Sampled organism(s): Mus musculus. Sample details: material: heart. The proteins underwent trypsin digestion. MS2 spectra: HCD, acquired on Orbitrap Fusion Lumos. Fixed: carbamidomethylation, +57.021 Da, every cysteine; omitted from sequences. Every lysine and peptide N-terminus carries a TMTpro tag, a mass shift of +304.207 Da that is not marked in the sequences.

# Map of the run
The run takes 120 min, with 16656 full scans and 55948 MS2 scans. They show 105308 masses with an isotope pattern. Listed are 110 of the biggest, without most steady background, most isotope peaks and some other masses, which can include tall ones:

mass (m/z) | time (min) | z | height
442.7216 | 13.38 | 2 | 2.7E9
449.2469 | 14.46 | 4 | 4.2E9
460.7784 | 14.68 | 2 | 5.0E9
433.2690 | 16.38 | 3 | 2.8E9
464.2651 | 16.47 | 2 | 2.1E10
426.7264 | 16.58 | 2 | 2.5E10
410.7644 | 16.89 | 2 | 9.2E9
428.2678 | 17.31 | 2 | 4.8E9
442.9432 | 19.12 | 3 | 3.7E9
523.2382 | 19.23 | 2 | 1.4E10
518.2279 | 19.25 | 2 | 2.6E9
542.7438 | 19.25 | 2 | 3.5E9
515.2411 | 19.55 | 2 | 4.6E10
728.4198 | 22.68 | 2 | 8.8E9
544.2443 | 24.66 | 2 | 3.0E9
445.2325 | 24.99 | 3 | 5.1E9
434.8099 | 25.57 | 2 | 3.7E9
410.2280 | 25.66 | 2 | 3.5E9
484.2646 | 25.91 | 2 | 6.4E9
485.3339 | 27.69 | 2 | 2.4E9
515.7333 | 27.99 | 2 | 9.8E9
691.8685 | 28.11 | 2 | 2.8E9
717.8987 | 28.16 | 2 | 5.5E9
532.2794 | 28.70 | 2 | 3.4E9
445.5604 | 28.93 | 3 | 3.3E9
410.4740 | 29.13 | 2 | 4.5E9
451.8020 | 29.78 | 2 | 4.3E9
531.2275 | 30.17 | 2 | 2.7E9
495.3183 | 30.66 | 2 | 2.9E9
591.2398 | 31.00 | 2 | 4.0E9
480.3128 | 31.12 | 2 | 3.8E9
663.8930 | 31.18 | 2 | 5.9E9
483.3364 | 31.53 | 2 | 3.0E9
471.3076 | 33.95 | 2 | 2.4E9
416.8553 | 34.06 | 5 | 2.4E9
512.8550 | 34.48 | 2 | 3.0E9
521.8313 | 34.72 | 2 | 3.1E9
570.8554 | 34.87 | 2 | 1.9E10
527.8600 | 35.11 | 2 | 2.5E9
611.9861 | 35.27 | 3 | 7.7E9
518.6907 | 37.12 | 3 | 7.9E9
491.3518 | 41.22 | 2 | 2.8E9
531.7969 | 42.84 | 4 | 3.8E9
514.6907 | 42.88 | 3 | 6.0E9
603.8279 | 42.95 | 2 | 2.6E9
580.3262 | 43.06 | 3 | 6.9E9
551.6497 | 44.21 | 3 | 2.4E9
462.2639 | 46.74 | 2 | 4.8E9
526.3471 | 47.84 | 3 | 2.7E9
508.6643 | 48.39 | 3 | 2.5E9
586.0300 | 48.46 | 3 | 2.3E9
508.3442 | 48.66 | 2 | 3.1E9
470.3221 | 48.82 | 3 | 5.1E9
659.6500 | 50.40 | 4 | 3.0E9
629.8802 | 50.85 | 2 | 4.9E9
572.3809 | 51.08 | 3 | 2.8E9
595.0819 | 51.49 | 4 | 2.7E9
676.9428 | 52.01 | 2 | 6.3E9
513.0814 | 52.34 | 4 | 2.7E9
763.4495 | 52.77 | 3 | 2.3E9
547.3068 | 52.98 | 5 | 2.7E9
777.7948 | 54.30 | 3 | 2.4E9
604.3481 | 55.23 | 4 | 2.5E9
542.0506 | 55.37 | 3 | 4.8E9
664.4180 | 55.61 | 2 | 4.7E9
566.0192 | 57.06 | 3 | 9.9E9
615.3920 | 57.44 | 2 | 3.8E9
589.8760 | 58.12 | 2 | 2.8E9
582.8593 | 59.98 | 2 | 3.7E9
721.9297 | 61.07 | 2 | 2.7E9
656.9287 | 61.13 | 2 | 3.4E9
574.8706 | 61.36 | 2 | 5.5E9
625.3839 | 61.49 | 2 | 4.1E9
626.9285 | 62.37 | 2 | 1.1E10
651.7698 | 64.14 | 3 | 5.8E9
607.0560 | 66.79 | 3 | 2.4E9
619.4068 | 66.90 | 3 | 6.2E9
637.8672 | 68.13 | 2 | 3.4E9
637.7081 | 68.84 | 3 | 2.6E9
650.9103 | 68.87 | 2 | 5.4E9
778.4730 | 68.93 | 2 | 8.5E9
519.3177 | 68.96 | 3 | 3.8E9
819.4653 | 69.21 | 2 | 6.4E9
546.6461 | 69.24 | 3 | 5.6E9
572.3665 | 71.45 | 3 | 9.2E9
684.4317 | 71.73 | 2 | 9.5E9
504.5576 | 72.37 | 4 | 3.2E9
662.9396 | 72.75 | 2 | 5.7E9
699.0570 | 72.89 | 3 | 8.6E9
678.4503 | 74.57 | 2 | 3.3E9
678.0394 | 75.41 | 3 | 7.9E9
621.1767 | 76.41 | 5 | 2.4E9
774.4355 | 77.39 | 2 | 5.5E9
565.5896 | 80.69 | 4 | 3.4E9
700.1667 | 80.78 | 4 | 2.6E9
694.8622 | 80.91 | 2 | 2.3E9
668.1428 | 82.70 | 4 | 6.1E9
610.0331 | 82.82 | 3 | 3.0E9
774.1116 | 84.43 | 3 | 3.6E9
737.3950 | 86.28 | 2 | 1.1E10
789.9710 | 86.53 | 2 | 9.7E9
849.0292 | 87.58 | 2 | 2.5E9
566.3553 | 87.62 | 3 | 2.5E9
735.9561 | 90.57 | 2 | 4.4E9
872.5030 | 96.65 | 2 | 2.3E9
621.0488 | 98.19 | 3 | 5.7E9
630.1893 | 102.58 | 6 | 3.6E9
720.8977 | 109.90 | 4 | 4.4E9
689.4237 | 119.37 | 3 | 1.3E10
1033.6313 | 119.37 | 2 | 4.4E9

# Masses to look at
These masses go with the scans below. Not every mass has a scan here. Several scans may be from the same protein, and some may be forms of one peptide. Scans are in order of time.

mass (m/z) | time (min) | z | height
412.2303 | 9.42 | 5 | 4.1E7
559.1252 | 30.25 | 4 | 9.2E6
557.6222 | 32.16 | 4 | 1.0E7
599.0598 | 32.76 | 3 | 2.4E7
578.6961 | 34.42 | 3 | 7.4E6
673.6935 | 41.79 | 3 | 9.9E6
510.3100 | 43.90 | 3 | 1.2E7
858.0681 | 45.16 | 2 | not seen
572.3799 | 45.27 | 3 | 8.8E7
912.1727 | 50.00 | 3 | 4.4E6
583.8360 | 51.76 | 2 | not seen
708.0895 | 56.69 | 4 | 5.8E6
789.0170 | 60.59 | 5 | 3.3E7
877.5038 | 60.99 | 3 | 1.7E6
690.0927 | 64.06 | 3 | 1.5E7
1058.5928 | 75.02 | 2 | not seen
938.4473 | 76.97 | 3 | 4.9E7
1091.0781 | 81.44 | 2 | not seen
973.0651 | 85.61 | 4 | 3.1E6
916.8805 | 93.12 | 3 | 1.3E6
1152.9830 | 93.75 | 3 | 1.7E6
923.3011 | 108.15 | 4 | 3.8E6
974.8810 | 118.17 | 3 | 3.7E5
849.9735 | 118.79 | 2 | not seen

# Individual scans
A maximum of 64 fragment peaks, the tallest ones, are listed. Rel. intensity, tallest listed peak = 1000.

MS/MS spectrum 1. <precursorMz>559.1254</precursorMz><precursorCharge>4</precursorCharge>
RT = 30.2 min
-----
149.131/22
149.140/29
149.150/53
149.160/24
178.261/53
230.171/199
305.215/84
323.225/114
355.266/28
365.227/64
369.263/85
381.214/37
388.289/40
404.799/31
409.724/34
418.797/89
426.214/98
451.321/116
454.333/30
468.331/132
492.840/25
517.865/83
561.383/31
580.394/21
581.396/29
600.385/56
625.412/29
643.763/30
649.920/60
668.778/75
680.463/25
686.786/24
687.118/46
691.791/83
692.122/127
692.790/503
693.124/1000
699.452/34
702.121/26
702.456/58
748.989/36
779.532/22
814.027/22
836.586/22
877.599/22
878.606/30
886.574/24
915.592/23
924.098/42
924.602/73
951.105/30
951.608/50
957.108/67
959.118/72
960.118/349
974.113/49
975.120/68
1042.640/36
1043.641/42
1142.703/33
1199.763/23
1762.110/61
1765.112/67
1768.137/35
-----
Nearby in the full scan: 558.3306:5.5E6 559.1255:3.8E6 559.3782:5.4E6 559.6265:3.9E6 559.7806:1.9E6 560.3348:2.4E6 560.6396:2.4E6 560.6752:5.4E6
Interpretation: KVVVSQTKK
How sure: almost certain, 99%
Labelled peaks:
cleaved tag	305.215
b1++	369.263
b2++	418.797
y1	451.321
b3++	468.331
y3++	492.840
b4++	517.865
b5++	561.383
y5++	600.385
b6++	625.412
y6++	649.920
y7++	699.452
y8++	748.989
b2	836.586
y5	1199.763

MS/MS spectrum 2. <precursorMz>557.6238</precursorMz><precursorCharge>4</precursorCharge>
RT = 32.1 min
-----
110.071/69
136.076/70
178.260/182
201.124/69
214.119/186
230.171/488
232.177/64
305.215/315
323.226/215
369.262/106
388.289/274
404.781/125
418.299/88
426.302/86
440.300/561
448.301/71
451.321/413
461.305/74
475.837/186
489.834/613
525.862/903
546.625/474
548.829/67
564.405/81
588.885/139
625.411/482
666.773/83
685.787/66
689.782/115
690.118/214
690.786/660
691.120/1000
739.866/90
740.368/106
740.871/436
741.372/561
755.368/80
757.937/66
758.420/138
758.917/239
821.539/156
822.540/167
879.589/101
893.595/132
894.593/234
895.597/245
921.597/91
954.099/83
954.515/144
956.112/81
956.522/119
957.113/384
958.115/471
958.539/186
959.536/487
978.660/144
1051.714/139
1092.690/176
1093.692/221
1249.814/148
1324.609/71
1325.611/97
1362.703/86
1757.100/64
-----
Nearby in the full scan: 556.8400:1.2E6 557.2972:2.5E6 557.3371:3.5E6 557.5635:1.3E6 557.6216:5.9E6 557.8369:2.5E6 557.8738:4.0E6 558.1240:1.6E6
Interpretation: KAAVPTPAKK
How sure: almost certain, 99%
Labelled peaks:
cleaved tag	305.215
b1++	369.262
b2++	404.781
b3++	440.300
y1	451.321
b4++	489.834
b6++	588.885
y6++	625.411
b3	879.589
b4	978.660
y4	1051.714
y6	1249.814

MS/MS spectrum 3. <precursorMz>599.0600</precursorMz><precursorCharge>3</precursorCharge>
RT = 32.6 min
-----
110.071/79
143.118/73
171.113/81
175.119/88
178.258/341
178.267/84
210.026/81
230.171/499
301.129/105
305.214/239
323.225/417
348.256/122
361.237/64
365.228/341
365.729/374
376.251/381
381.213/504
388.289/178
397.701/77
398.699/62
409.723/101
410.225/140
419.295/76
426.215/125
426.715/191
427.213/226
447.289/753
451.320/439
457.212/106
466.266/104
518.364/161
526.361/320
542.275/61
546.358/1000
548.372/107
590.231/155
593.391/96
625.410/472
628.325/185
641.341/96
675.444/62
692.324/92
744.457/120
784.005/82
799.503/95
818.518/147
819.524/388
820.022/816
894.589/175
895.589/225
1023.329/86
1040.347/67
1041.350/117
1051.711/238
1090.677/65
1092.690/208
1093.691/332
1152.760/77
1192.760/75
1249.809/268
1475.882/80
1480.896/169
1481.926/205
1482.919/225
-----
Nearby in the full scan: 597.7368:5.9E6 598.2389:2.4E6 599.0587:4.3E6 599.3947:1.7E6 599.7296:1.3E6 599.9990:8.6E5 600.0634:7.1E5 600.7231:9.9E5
Compared with scan 2, this peptide measures about 432.31 Da lighter. Recurring here: scan 2's y1, y4, y6 and y6++. Moved by the same mass: scan 2's b3 to 447.289 (b2 here), b4 to 546.358 (b3 here).
Interpretation: AAVPTPAKK
How sure: almost certain, 99%
Labelled peaks:
cleaved tag	305.214
a1	348.256
b1	376.251
a2	419.295
b2	447.289
y1	451.320
a3	518.364
y4++	526.361
b3	546.358
y6++	625.410
b5	744.457
int. PTPAK	799.503
y4	1051.711
y5	1152.760
y6	1249.809

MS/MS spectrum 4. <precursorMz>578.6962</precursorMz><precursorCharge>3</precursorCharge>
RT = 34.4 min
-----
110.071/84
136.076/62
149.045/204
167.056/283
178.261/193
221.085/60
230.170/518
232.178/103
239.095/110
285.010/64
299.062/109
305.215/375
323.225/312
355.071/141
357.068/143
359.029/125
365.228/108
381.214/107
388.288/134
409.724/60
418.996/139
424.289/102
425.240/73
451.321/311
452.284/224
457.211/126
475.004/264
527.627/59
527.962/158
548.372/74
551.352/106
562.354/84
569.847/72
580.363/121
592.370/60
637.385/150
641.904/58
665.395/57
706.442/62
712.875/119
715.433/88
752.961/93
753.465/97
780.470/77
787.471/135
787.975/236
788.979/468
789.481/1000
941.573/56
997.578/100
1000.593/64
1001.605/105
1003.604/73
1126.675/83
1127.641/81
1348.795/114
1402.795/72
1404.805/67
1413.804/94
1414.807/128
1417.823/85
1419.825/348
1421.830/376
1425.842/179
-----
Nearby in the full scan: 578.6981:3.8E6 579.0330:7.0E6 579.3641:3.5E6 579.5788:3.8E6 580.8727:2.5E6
Interpretation: FVNKGEK
How sure: highly likely, 90%
Labelled peaks:
cleaved tag	305.215
a1	424.289
y1	451.321
b1	452.284
b2	551.352
y2-H2O	562.354
y2	580.363
y5++	592.370
y3	637.385
y6++	641.904
b3	665.395

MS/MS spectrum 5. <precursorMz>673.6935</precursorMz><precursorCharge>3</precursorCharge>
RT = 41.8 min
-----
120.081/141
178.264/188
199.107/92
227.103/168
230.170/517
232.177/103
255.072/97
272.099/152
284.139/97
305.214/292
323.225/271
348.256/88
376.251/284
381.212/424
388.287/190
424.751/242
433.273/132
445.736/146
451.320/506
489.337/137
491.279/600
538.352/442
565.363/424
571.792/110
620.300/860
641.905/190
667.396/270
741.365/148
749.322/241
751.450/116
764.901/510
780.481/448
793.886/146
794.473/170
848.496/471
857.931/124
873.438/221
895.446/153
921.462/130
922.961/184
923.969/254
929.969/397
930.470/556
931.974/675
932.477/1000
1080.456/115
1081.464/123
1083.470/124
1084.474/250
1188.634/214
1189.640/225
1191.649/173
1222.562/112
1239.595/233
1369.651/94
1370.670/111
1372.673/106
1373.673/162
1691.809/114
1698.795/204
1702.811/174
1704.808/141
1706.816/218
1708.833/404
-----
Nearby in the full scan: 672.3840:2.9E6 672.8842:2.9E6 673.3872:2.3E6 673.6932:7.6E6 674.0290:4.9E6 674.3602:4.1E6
Interpretation: ADAGRDFSDIESK
How sure: almost certain, 99%
Labelled peaks:
immonium F	120.081
cleaved tag	305.214
a1	348.256
b1	376.251
b6++	445.736
y1	451.320
b2	491.279
y2	538.352
b9++	620.300
y3	667.396
b11++	741.365
y11++	764.901
y4	780.481
b6-NH3	873.438
b9-NH3	1222.562
b9	1239.595

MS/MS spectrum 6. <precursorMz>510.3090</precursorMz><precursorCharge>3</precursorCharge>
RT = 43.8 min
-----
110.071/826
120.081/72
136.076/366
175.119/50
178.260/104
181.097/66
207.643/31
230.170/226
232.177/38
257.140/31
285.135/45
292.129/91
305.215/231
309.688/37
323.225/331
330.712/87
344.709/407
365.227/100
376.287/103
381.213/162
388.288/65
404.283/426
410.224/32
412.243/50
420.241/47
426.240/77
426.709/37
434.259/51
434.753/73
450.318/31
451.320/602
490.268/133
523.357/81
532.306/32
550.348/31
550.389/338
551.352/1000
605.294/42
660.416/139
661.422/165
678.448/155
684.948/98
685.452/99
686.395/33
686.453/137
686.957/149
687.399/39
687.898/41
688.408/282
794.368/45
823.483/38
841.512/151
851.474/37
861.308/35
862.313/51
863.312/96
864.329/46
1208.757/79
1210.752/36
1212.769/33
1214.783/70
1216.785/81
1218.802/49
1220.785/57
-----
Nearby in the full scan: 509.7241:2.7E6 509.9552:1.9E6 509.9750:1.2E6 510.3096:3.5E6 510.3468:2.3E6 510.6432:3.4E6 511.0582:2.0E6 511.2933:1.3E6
Interpretation: VFHYQVK
How sure: almost certain, 99%
Labelled peaks:
immonium H	110.071
immonium F	120.081
immonium Y	136.076
int. FH-CO	257.140
int. FH	285.135
int. YQ	292.129
cleaved tag	305.215
b3++	344.709
a1	376.287
b1	404.283
b4++	426.240
y1	451.320
b5++	490.268
a2	523.357
y2	550.389
b2	551.352
a3	660.416
y3-NH3	661.422
y3	678.448
b3	688.408
a4	823.483
y4	841.512
b4	851.474

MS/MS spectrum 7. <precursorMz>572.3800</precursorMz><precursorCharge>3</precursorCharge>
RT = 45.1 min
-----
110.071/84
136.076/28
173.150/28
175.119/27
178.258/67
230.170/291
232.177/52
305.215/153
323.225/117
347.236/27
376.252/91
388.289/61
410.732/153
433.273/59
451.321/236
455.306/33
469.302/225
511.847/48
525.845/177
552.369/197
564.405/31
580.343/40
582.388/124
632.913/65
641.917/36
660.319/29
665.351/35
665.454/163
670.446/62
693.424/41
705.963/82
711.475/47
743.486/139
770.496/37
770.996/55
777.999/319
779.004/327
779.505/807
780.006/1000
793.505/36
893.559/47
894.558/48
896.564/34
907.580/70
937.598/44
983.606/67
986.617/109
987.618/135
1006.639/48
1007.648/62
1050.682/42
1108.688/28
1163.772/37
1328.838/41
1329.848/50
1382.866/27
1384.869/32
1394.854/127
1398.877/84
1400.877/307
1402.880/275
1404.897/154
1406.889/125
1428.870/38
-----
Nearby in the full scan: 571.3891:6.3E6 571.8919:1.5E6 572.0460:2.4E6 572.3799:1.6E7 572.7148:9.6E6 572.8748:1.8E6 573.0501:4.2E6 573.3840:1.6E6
Interpretation: AKEILTK
How sure: almost certain, 98%
Labelled peaks:
cleaved tag	305.215
b1	376.252
y1	451.321
b3++	469.302
b4++	525.845
y2	552.369
b5++	582.388
b6++	632.913
y3	665.454
y6++	670.446
y5	907.580
b3	937.598
b4	1050.682
b5	1163.772

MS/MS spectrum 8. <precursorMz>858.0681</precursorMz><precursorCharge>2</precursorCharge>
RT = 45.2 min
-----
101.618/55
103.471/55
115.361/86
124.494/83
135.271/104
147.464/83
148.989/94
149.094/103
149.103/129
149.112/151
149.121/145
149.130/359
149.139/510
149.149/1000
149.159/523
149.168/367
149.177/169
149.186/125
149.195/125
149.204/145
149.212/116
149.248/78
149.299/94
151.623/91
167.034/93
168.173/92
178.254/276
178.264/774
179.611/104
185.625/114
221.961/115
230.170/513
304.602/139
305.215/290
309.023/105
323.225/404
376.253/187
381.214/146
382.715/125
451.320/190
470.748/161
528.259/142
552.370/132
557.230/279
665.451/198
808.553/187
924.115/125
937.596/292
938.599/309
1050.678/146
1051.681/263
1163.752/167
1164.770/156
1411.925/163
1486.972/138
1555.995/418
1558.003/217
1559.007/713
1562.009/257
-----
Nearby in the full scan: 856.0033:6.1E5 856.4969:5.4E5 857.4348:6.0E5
The same neutral mass as scan 7, in a different charge state and at about the same time. Shared peaks include that scan's b1, b3, b4, y1, y2 and y3.
Interpretation: AKEILTK
How sure: highly likely, 90%
Labelled peaks:
cleaved tag	305.215
b1	376.253
y1	451.320
y2	552.370
y3	665.451
b2	808.553
b3	937.596
b3 isotope	938.599
b4	1050.678

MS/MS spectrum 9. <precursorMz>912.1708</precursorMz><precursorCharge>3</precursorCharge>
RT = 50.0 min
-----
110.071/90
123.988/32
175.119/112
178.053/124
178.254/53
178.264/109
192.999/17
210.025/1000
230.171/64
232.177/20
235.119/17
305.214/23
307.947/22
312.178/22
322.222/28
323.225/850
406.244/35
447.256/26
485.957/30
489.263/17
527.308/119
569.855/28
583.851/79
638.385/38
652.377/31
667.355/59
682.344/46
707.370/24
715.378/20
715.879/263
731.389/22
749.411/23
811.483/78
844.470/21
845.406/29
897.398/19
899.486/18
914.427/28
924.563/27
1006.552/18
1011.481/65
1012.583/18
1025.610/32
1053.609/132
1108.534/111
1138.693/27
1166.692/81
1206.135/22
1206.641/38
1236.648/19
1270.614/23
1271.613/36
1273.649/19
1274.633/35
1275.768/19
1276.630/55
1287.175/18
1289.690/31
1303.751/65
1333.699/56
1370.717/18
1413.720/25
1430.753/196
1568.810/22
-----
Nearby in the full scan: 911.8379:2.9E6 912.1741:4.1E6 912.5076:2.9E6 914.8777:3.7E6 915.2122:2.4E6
Interpretation: no reliable match

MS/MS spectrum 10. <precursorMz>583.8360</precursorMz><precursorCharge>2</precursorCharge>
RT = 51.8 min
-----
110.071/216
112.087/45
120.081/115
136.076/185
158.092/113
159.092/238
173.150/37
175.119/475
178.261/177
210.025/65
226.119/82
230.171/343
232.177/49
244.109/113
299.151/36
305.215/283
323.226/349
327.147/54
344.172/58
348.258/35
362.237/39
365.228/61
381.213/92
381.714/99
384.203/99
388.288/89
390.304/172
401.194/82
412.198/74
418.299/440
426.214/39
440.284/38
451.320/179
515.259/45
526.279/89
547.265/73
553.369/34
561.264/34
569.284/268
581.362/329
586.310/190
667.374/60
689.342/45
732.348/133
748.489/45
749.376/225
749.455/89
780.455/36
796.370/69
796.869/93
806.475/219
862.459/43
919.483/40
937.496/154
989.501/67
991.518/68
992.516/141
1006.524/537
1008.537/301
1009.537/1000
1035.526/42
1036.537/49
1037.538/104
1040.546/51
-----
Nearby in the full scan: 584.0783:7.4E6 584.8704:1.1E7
Interpretation: IYPAGWR
How sure: almost certain, 99%
Labelled peaks:
immonium R-NH3	112.087
immonium Y	136.076
y1-NH3	158.092
immonium W	159.092
y1	175.119
int. PAG	226.119
cleaved tag	305.215
y2-NH3	344.172
a1	390.304
y3-NH3	401.194
int. PAGW	412.198
b1	418.299
a2	553.369
y5-NH3	569.284
b2	581.362
y5	586.310
y6-NH3	732.348
y6	749.376
b4	749.455
b5	806.475

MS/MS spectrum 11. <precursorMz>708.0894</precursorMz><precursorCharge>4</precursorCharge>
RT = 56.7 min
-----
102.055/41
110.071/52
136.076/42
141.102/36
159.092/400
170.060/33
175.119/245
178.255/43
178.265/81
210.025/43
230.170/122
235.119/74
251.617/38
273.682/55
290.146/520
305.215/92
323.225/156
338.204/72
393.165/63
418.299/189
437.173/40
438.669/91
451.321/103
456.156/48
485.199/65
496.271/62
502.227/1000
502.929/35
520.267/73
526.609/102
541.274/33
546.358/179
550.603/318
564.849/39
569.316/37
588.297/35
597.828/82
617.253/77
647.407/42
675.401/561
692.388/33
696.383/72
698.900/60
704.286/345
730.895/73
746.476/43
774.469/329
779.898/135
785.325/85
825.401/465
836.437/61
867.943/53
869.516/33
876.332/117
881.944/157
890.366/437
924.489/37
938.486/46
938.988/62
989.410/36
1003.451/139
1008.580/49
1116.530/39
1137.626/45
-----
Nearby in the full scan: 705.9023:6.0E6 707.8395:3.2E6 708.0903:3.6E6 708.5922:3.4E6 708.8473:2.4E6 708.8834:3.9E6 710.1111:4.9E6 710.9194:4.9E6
Interpretation: LQEVPHEGPM[Oxidation]CDLLWSDPDDR
How sure: highly likely, 90%
Labelled peaks:
immonium E	102.055
immonium H	110.071
immonium W	159.092
y1	175.119
int. PH	235.119
y4++	251.617
y2	290.146
cleaved tag	305.215
b1	418.299
y7-NH3++	437.173
y4-NH3	485.199
y4	502.227
b2	546.358
b7++	569.316
b8++	597.828
y5	617.253
a3	647.407
b3	675.401
y6	704.286
a4	746.476
b4	774.469
y7	890.366
y8	1003.451
b6	1008.580
y9	1116.530
b7	1137.626

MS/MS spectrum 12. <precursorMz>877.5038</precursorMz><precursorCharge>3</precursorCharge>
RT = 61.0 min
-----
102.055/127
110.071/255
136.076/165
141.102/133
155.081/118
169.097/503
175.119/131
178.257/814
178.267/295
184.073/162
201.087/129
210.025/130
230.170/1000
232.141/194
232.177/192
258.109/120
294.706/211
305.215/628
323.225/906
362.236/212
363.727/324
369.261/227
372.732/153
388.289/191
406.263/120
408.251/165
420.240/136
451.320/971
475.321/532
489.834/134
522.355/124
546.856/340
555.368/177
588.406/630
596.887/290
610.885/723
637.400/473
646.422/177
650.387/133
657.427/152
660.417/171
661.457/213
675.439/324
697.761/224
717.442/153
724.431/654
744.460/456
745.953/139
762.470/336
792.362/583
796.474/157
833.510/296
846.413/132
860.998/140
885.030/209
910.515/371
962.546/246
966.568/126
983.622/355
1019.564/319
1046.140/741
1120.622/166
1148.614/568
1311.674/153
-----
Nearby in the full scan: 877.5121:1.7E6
Interpretation: KLQNQVNGTEWSWK
How sure: almost certain, 99%
Labelled peaks:
immonium E	102.055
cleaved tag	305.215
b1++	369.261
y1	451.320
b3++	489.834
b4++	546.856
b5++	610.885
y2	637.400
b6++	660.417
b7++	717.442
y3	724.431
b8++	745.953
b9++	796.474
b10++	860.998
y4	910.515
y8	1311.674

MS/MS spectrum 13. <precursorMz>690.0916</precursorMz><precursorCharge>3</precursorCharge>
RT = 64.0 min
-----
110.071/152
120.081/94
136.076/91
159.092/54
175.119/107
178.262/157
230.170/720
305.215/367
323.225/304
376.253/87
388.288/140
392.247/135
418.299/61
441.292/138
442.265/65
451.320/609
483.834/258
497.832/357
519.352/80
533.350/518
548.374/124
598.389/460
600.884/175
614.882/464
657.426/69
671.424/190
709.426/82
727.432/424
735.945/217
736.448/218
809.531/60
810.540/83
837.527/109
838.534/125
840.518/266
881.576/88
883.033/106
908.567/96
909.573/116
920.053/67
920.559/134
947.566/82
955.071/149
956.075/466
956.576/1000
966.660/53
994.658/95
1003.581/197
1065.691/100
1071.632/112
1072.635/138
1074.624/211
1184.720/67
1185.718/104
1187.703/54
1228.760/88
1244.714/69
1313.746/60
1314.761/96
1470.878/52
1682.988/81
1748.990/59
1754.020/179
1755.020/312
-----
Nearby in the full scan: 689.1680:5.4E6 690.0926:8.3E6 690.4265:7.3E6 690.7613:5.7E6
Interpretation: SKGIAYIEFK
How sure: almost certain, 99%
Labelled peaks:
immonium F	120.081
immonium Y	136.076
cleaved tag	305.215
b1	392.247
b3++	441.292
y1	451.320
b4++	497.832
b5++	533.350
y2	598.389
b6++	614.882
b7++	671.424
y3-H2O	709.426
y3	727.432
b8++	735.945
b8++ isotope	736.448
y4	840.518
b3	881.576
a4	966.660
b4	994.658
y5	1003.581
b5	1065.691
y6	1074.624
y7	1187.703
b6	1228.760
y8	1244.714
b8	1470.878

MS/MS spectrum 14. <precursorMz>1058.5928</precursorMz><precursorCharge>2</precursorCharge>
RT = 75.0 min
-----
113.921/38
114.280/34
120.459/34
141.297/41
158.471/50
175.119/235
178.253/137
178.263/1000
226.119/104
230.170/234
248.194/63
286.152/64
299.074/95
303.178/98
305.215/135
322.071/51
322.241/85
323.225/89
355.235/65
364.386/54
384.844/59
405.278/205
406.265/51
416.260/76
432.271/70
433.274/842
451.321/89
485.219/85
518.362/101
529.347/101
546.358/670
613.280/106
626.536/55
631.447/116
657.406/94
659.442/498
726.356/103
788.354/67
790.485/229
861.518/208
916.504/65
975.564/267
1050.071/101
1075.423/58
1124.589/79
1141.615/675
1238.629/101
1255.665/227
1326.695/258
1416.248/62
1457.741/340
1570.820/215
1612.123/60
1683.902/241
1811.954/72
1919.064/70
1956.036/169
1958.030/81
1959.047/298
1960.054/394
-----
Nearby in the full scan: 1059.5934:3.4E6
Interpretation: QLIMANPQMQQLIQR
How sure: almost certain, 99%
Labelled peaks:
y1	175.119
int. PQ	226.119
y2-NH3	286.152
y2	303.178
cleaved tag	305.215
int. QLI	355.235
a1	405.278
y3	416.260
b1	433.274
int. PQMQ	485.219
a2	518.362
y4	529.347
b2	546.358
int. PQMQQ	613.280
a3	631.447
y5	657.406
b3	659.442
b4	790.485
b5	861.518
y7	916.504
b6	975.564
prec-NH3++	1050.071
y9-NH3	1124.589
y9	1141.615
y10-NH3	1238.629
y10	1255.665
y11	1326.695
y12	1457.741
y13	1570.820
y14	1683.902

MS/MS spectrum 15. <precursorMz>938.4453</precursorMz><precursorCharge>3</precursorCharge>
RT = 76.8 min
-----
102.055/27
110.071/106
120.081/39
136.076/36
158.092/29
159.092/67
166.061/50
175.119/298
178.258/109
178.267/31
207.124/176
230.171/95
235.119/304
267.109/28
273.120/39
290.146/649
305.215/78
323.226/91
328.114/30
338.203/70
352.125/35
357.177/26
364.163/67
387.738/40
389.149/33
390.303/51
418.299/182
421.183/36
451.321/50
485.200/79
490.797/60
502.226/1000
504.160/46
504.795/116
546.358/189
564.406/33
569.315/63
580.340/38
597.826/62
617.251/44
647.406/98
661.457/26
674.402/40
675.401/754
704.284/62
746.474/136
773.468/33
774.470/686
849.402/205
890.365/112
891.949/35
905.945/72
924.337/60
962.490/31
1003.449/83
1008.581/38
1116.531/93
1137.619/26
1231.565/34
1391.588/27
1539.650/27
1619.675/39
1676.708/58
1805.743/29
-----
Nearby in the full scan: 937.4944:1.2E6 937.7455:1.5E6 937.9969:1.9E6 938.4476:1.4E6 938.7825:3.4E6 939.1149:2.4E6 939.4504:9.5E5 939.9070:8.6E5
Against scan 11, the neutral mass is about 16.01 Da lighter. The peaks in common include scan 11's y1, y2, y4, y5, y6, y7, y8 and y9.
Interpretation: LQEVPHEGPMCDLLWSDPDDR
How sure: almost certain, 99%
Labelled peaks:
immonium E	102.055
immonium H	110.071
y1-NH3	158.092
immonium W	159.092
y1	175.119
int. PH-CO	207.124
int. PH	235.119
int. HE	267.109
y2-NH3	273.120
y2	290.146
cleaved tag	305.215
int. DPD	328.114
int. QEV	357.177
int. PHE	364.163
int. CDL	389.149
a1	390.303
b1	418.299
int. PHEG	421.183
y4-NH3	485.200
y4	502.226
int. PMCD	504.160
b6++	504.795
b2	546.358
b7++	569.315
b8++	597.826
y5	617.251
a3	647.406
b3	675.401
y6	704.284
a4	746.474
b4	774.470
b12++	849.402
y7	890.365
b13++	905.945
b14++	962.490
y8	1003.449
b6	1008.581
y9	1116.531
b7	1137.619
y10	1231.565
y11	1391.588
y13	1619.675
y14	1676.708
y15	1805.743

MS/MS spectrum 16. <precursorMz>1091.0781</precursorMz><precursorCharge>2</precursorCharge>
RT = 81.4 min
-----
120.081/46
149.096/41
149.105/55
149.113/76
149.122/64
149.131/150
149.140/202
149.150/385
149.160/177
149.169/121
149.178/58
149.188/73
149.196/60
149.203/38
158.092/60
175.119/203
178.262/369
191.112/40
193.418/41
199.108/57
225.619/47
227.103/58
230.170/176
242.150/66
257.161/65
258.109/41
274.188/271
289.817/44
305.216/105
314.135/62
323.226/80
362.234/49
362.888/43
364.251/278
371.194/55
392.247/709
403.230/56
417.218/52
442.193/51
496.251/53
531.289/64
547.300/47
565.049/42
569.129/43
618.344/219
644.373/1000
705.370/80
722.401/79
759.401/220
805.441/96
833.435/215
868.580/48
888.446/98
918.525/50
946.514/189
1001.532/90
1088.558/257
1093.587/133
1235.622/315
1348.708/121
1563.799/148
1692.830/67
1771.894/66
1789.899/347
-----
Interpretation: SPESQLFSIEDIQEVR
How sure: almost certain, 99%
Labelled peaks:
immonium F	120.081
y1-NH3	158.092
y1	175.119
int. PE-CO	199.108
int. PE	227.103
int. QL	242.150
y2-NH3	257.161
int. QE	258.109
y2	274.188
cleaved tag	305.216
int. PES	314.135
a1	364.251
int. IQE	371.194
b1	392.247
y3	403.230
int. PESQ	442.193
y4	531.289
b3	618.344
y5	644.373
b4	705.370
y6	759.401
a5	805.441
b5	833.435
y7	888.446
a6	918.525
b6	946.514
y8	1001.532
y9	1088.558
b7	1093.587
y10	1235.622
y11	1348.708
y13	1563.799
y14	1692.830
y15-H2O	1771.894
y15	1789.899

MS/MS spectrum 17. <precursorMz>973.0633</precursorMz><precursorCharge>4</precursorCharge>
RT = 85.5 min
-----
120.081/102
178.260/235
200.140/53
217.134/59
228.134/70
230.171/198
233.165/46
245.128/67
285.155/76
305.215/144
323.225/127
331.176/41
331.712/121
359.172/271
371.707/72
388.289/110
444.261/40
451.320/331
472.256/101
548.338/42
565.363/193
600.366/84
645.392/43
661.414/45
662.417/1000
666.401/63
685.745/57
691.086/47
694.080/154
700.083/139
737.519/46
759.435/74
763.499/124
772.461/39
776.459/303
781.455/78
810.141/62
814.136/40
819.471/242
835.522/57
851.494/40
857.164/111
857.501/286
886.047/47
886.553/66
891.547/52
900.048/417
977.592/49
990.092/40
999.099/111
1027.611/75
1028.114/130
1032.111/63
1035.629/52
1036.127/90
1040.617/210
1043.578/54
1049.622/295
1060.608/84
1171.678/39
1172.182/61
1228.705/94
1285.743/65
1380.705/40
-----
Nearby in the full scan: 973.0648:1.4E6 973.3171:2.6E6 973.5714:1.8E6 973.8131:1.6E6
Interpretation: KQKVEGSEPTTPFNLFIGNLNPNK
How sure: almost certain, 99%
Labelled peaks:
immonium F	120.081
int. NL-CO	200.140
int. PF-CO	217.134
int. NL	228.134
int. PF	245.128
int. IGN	285.155
cleaved tag	305.215
y3++	331.712
int. PFN	359.172
y1	451.320
int. PFNL	472.256
y2-NH3	548.338
y2	565.363
b8+++	600.366
y3-NH3	645.392
y3	662.417
b10+++	666.401
b11+++	700.083
b1	737.519
y4-NH3	759.435
b5++	763.499
y4	776.459
b13+++	781.455
b14+++	819.471
b7++	835.522
b15+++	857.164
b15+++ isotope	857.501
b8++	900.048
b10-H2O++	990.092
b10++	999.099
b11-H2O++	1040.617
y7-NH3	1043.578
b11++	1049.622
y7	1060.608
b13++	1171.678
b13++ isotope	1172.182
b14++	1228.705

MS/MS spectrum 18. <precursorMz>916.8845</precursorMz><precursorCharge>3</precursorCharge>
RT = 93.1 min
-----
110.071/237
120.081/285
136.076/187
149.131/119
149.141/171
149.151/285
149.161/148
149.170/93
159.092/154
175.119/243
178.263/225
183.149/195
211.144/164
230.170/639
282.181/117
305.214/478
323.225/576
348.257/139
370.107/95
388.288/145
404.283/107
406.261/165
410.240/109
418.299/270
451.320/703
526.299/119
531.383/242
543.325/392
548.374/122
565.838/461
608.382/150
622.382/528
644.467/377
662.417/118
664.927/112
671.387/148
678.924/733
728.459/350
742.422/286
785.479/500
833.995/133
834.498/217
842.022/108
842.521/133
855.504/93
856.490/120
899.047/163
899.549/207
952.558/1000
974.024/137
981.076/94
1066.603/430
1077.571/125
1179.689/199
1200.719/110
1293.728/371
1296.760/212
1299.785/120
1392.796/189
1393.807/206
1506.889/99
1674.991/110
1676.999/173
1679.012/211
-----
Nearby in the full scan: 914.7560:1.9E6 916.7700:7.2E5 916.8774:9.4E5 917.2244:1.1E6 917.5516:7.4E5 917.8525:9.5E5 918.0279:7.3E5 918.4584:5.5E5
Interpretation: TYKELLVNLNPIAQPLASR
How sure: almost certain, 99%
Labelled peaks:
immonium Y	136.076
y1	175.119
int. PI-CO	183.149
int. PI	211.144
int. PIA	282.181
cleaved tag	305.214
b1	406.261
int. PIAQ	410.240
y5-NH3	526.299
y5	543.325
b4++	565.838
b5++	622.382
y6	671.387
b6++	678.924
b7++	728.459
y7	742.422
b8++	785.479
b9++	842.022
b9++ isotope	842.521
y8	855.504
b10++	899.047
b10++ isotope	899.549
y9	952.558
y10	1066.603
y11	1179.689
y12	1293.728
y13	1392.796
y13 isotope	1393.807

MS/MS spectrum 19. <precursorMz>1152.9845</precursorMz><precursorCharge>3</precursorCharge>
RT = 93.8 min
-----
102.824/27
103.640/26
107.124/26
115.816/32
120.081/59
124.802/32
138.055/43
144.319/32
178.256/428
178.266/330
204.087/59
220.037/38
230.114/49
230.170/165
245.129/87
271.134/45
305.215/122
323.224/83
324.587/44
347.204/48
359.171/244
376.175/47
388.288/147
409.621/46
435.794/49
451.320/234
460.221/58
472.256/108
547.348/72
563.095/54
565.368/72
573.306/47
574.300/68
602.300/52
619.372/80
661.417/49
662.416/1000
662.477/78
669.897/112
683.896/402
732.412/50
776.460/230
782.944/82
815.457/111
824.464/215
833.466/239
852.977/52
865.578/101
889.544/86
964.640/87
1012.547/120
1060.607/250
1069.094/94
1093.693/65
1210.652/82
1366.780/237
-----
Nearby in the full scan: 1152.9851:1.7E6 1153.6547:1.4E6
Relative to scan 17, the neutral mass is about 432.29 Da lighter. Shared peaks include that scan's y1, y2, y3, y4 and y7. Moved by the same mass, divided by the ion's charge: that scan's b5++ to 547.348 (b4++ here), b7++ to 619.372 (b6++ here), b8++ to 683.896 (b7++ here), b10++ to 782.944 (b9++ here), b11++ to 833.466 (b10++ here).
Interpretation: QKVEGSEPTTPFNLFIGNLNPNK
How sure: almost certain, 99%
Labelled peaks:
immonium F	120.081
int. PF	245.129
cleaved tag	305.215
int. PFN	359.171
y1	451.320
int. TPFN	460.221
int. PFNL	472.256
b4++	547.348
y2	565.368
b6++	619.372
int. KVE	661.417
y3	662.416
b7++	683.896
b8++	732.412
y4	776.460
b9++	782.944
b10-H2O++	824.464
b10++	833.466
b2	865.578
y5	889.544
b3	964.640
b13++	1012.547
y7	1060.607
b14++	1069.094
b4	1093.693
b7	1366.780

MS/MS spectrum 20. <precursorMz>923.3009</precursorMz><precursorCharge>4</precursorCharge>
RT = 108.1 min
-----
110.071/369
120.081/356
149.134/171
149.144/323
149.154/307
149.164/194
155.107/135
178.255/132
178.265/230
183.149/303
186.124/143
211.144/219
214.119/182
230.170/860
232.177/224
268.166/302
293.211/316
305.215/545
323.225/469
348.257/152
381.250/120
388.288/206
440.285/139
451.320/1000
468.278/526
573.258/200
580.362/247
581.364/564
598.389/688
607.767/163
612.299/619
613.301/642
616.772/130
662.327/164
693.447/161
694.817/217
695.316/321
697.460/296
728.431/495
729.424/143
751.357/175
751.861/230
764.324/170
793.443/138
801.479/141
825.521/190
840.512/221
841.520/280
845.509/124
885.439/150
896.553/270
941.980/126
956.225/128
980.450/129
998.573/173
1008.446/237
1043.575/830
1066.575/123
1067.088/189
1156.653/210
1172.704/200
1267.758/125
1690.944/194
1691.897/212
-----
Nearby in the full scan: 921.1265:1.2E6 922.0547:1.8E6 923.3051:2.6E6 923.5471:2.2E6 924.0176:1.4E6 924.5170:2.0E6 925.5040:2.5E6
Interpretation: YLFLSDLPGVKDKEYLAQVFK
How sure: almost certain, 99%
Labelled peaks:
immonium F	120.081
int. LPG	268.166
cleaved tag	305.215
a1	440.285
y1	451.320
b1	468.278
b2	581.364
y2	598.389
y3	697.460
b3	728.431
int. PGVKD	801.479
y4	825.521
b4	841.520
y14+++	845.509
y5	896.553
b18+++	998.573
b6	1043.575
b7	1156.653
y7	1172.704
y14++	1267.758

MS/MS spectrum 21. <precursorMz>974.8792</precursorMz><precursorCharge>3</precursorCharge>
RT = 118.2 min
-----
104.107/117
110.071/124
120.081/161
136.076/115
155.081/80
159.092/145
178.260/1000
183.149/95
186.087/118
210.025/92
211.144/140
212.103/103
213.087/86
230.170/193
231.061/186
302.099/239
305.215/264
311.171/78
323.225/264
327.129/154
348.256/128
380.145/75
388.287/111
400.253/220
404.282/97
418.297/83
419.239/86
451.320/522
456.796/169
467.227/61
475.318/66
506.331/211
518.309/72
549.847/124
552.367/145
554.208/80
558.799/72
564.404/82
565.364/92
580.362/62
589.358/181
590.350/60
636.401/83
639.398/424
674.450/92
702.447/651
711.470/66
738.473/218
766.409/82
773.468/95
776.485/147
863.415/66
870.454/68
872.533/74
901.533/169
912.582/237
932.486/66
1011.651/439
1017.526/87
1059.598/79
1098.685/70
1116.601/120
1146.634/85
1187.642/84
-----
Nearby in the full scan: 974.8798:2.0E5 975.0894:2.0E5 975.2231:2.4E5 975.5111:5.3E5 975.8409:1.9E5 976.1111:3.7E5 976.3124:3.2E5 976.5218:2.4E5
Interpretation: VANLPLVSSTYDLVSSAYVSTK
How sure: almost certain, 99%
Labelled peaks:
immonium Y	136.076
cleaved tag	305.215
int. TYD	380.145
b1	404.282
y1	451.320
b2	475.318
y2	552.367
b3	589.358
y3	639.398
a4	674.450
b4	702.447
y4	738.473
y5	901.533
b6	912.582
b7	1011.651
y7	1059.598
b8	1098.685
y8	1146.634

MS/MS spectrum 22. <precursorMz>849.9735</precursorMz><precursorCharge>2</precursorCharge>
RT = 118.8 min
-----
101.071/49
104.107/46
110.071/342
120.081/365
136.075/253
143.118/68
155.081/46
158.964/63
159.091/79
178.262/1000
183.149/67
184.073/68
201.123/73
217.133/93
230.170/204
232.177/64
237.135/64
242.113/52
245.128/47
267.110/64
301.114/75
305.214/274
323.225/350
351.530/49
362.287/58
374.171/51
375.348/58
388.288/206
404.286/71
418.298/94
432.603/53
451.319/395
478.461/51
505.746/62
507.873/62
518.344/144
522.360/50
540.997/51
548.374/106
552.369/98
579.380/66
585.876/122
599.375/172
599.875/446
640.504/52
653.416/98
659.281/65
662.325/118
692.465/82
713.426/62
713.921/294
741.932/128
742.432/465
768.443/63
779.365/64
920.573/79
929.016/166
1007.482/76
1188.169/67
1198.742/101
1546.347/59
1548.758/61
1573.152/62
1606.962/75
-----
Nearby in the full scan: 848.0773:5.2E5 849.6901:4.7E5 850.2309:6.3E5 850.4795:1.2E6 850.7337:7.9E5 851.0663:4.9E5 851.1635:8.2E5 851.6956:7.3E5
Interpretation: none found

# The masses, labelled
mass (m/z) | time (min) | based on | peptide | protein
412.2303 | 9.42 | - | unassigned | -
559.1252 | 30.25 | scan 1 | KVVVSQTKK | Ncl
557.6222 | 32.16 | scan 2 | KAAVPTPAKK | Ncl
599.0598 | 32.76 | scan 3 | AAVPTPAKK | Ncl
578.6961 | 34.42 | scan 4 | FVNKGEK | Nhp2
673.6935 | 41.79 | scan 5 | ADAGRDFSDIESK | Lpl
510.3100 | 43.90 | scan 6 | VFHYQVK | Lpl
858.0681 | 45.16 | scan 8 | AKEILTK | Ppp2cb (or a close relative)
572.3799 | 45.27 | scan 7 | AKEILTK | Ppp2cb (or a close relative)
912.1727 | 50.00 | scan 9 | unassigned | -
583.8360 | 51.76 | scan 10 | IYPAGWR | Plcd1
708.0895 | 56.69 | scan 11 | LQEVPHEGPM[Oxidation]CDLLWSDPDDR | Ppp2cb (or a close relative)
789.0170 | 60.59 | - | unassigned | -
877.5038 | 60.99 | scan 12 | KLQNQVNGTEWSWK | Xpo1
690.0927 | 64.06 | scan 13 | SKGIAYIEFK | Ncl
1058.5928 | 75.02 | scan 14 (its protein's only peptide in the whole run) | QLIMANPQMQQLIQR | Ubqln2 (or a close relative) (rests on one peptide)
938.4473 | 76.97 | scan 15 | LQEVPHEGPMCDLLWSDPDDR | Ppp2cb (or a close relative)
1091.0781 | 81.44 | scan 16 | SPESQLFSIEDIQEVR | Plcd1
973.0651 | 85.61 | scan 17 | KQKVEGSEPTTPFNLFIGNLNPNK | Ncl
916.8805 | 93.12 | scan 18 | TYKELLVNLNPIAQPLASR | Nhp2
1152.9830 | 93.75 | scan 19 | QKVEGSEPTTPFNLFIGNLNPNK | Ncl
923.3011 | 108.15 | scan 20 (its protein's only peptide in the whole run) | YLFLSDLPGVKDKEYLAQVFK | Dmac2l (rests on one peptide)
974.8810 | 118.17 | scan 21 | VANLPLVSSTYDLVSSAYVSTK | Plin2
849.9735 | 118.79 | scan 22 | unassigned | -

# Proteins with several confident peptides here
- Scans 1, 2, 3, 13, 17 and 19: 6 peptides of Nucleolin (Ncl, P09405). These scans cover residues 63-80, 297-320 and 430-439 of its 707 residues.
- Scans 4 and 18: 2 peptides of H/ACA ribonucleoprotein complex subunit 2 (Nhp2, Q9CRB2). These scans cover residues 23-41 and 70-76 of its 153 residues.
- Scans 5 and 6: 2 peptides of Lipoprotein lipase (Lpl, P11152). These scans cover residues 28-40 and 340-346 of its 474 residues.
- Scans 7, 8, 11 and 15: 2 peptides of Serine/threonine-protein phosphatase 2A catalytic subunit beta isoform (Ppp2cb, P62715). These scans cover residues 35-41 and 186-206 of its 309 residues. Each could also come from a close relative.
- Scans 10 and 16: 2 peptides of 1-phosphatidylinositol 4,5-bisphosphate phosphodiesterase delta-1 (Plcd1, Q8R3B1). These scans cover residues 61-76 and 550-556 of its 756 residues.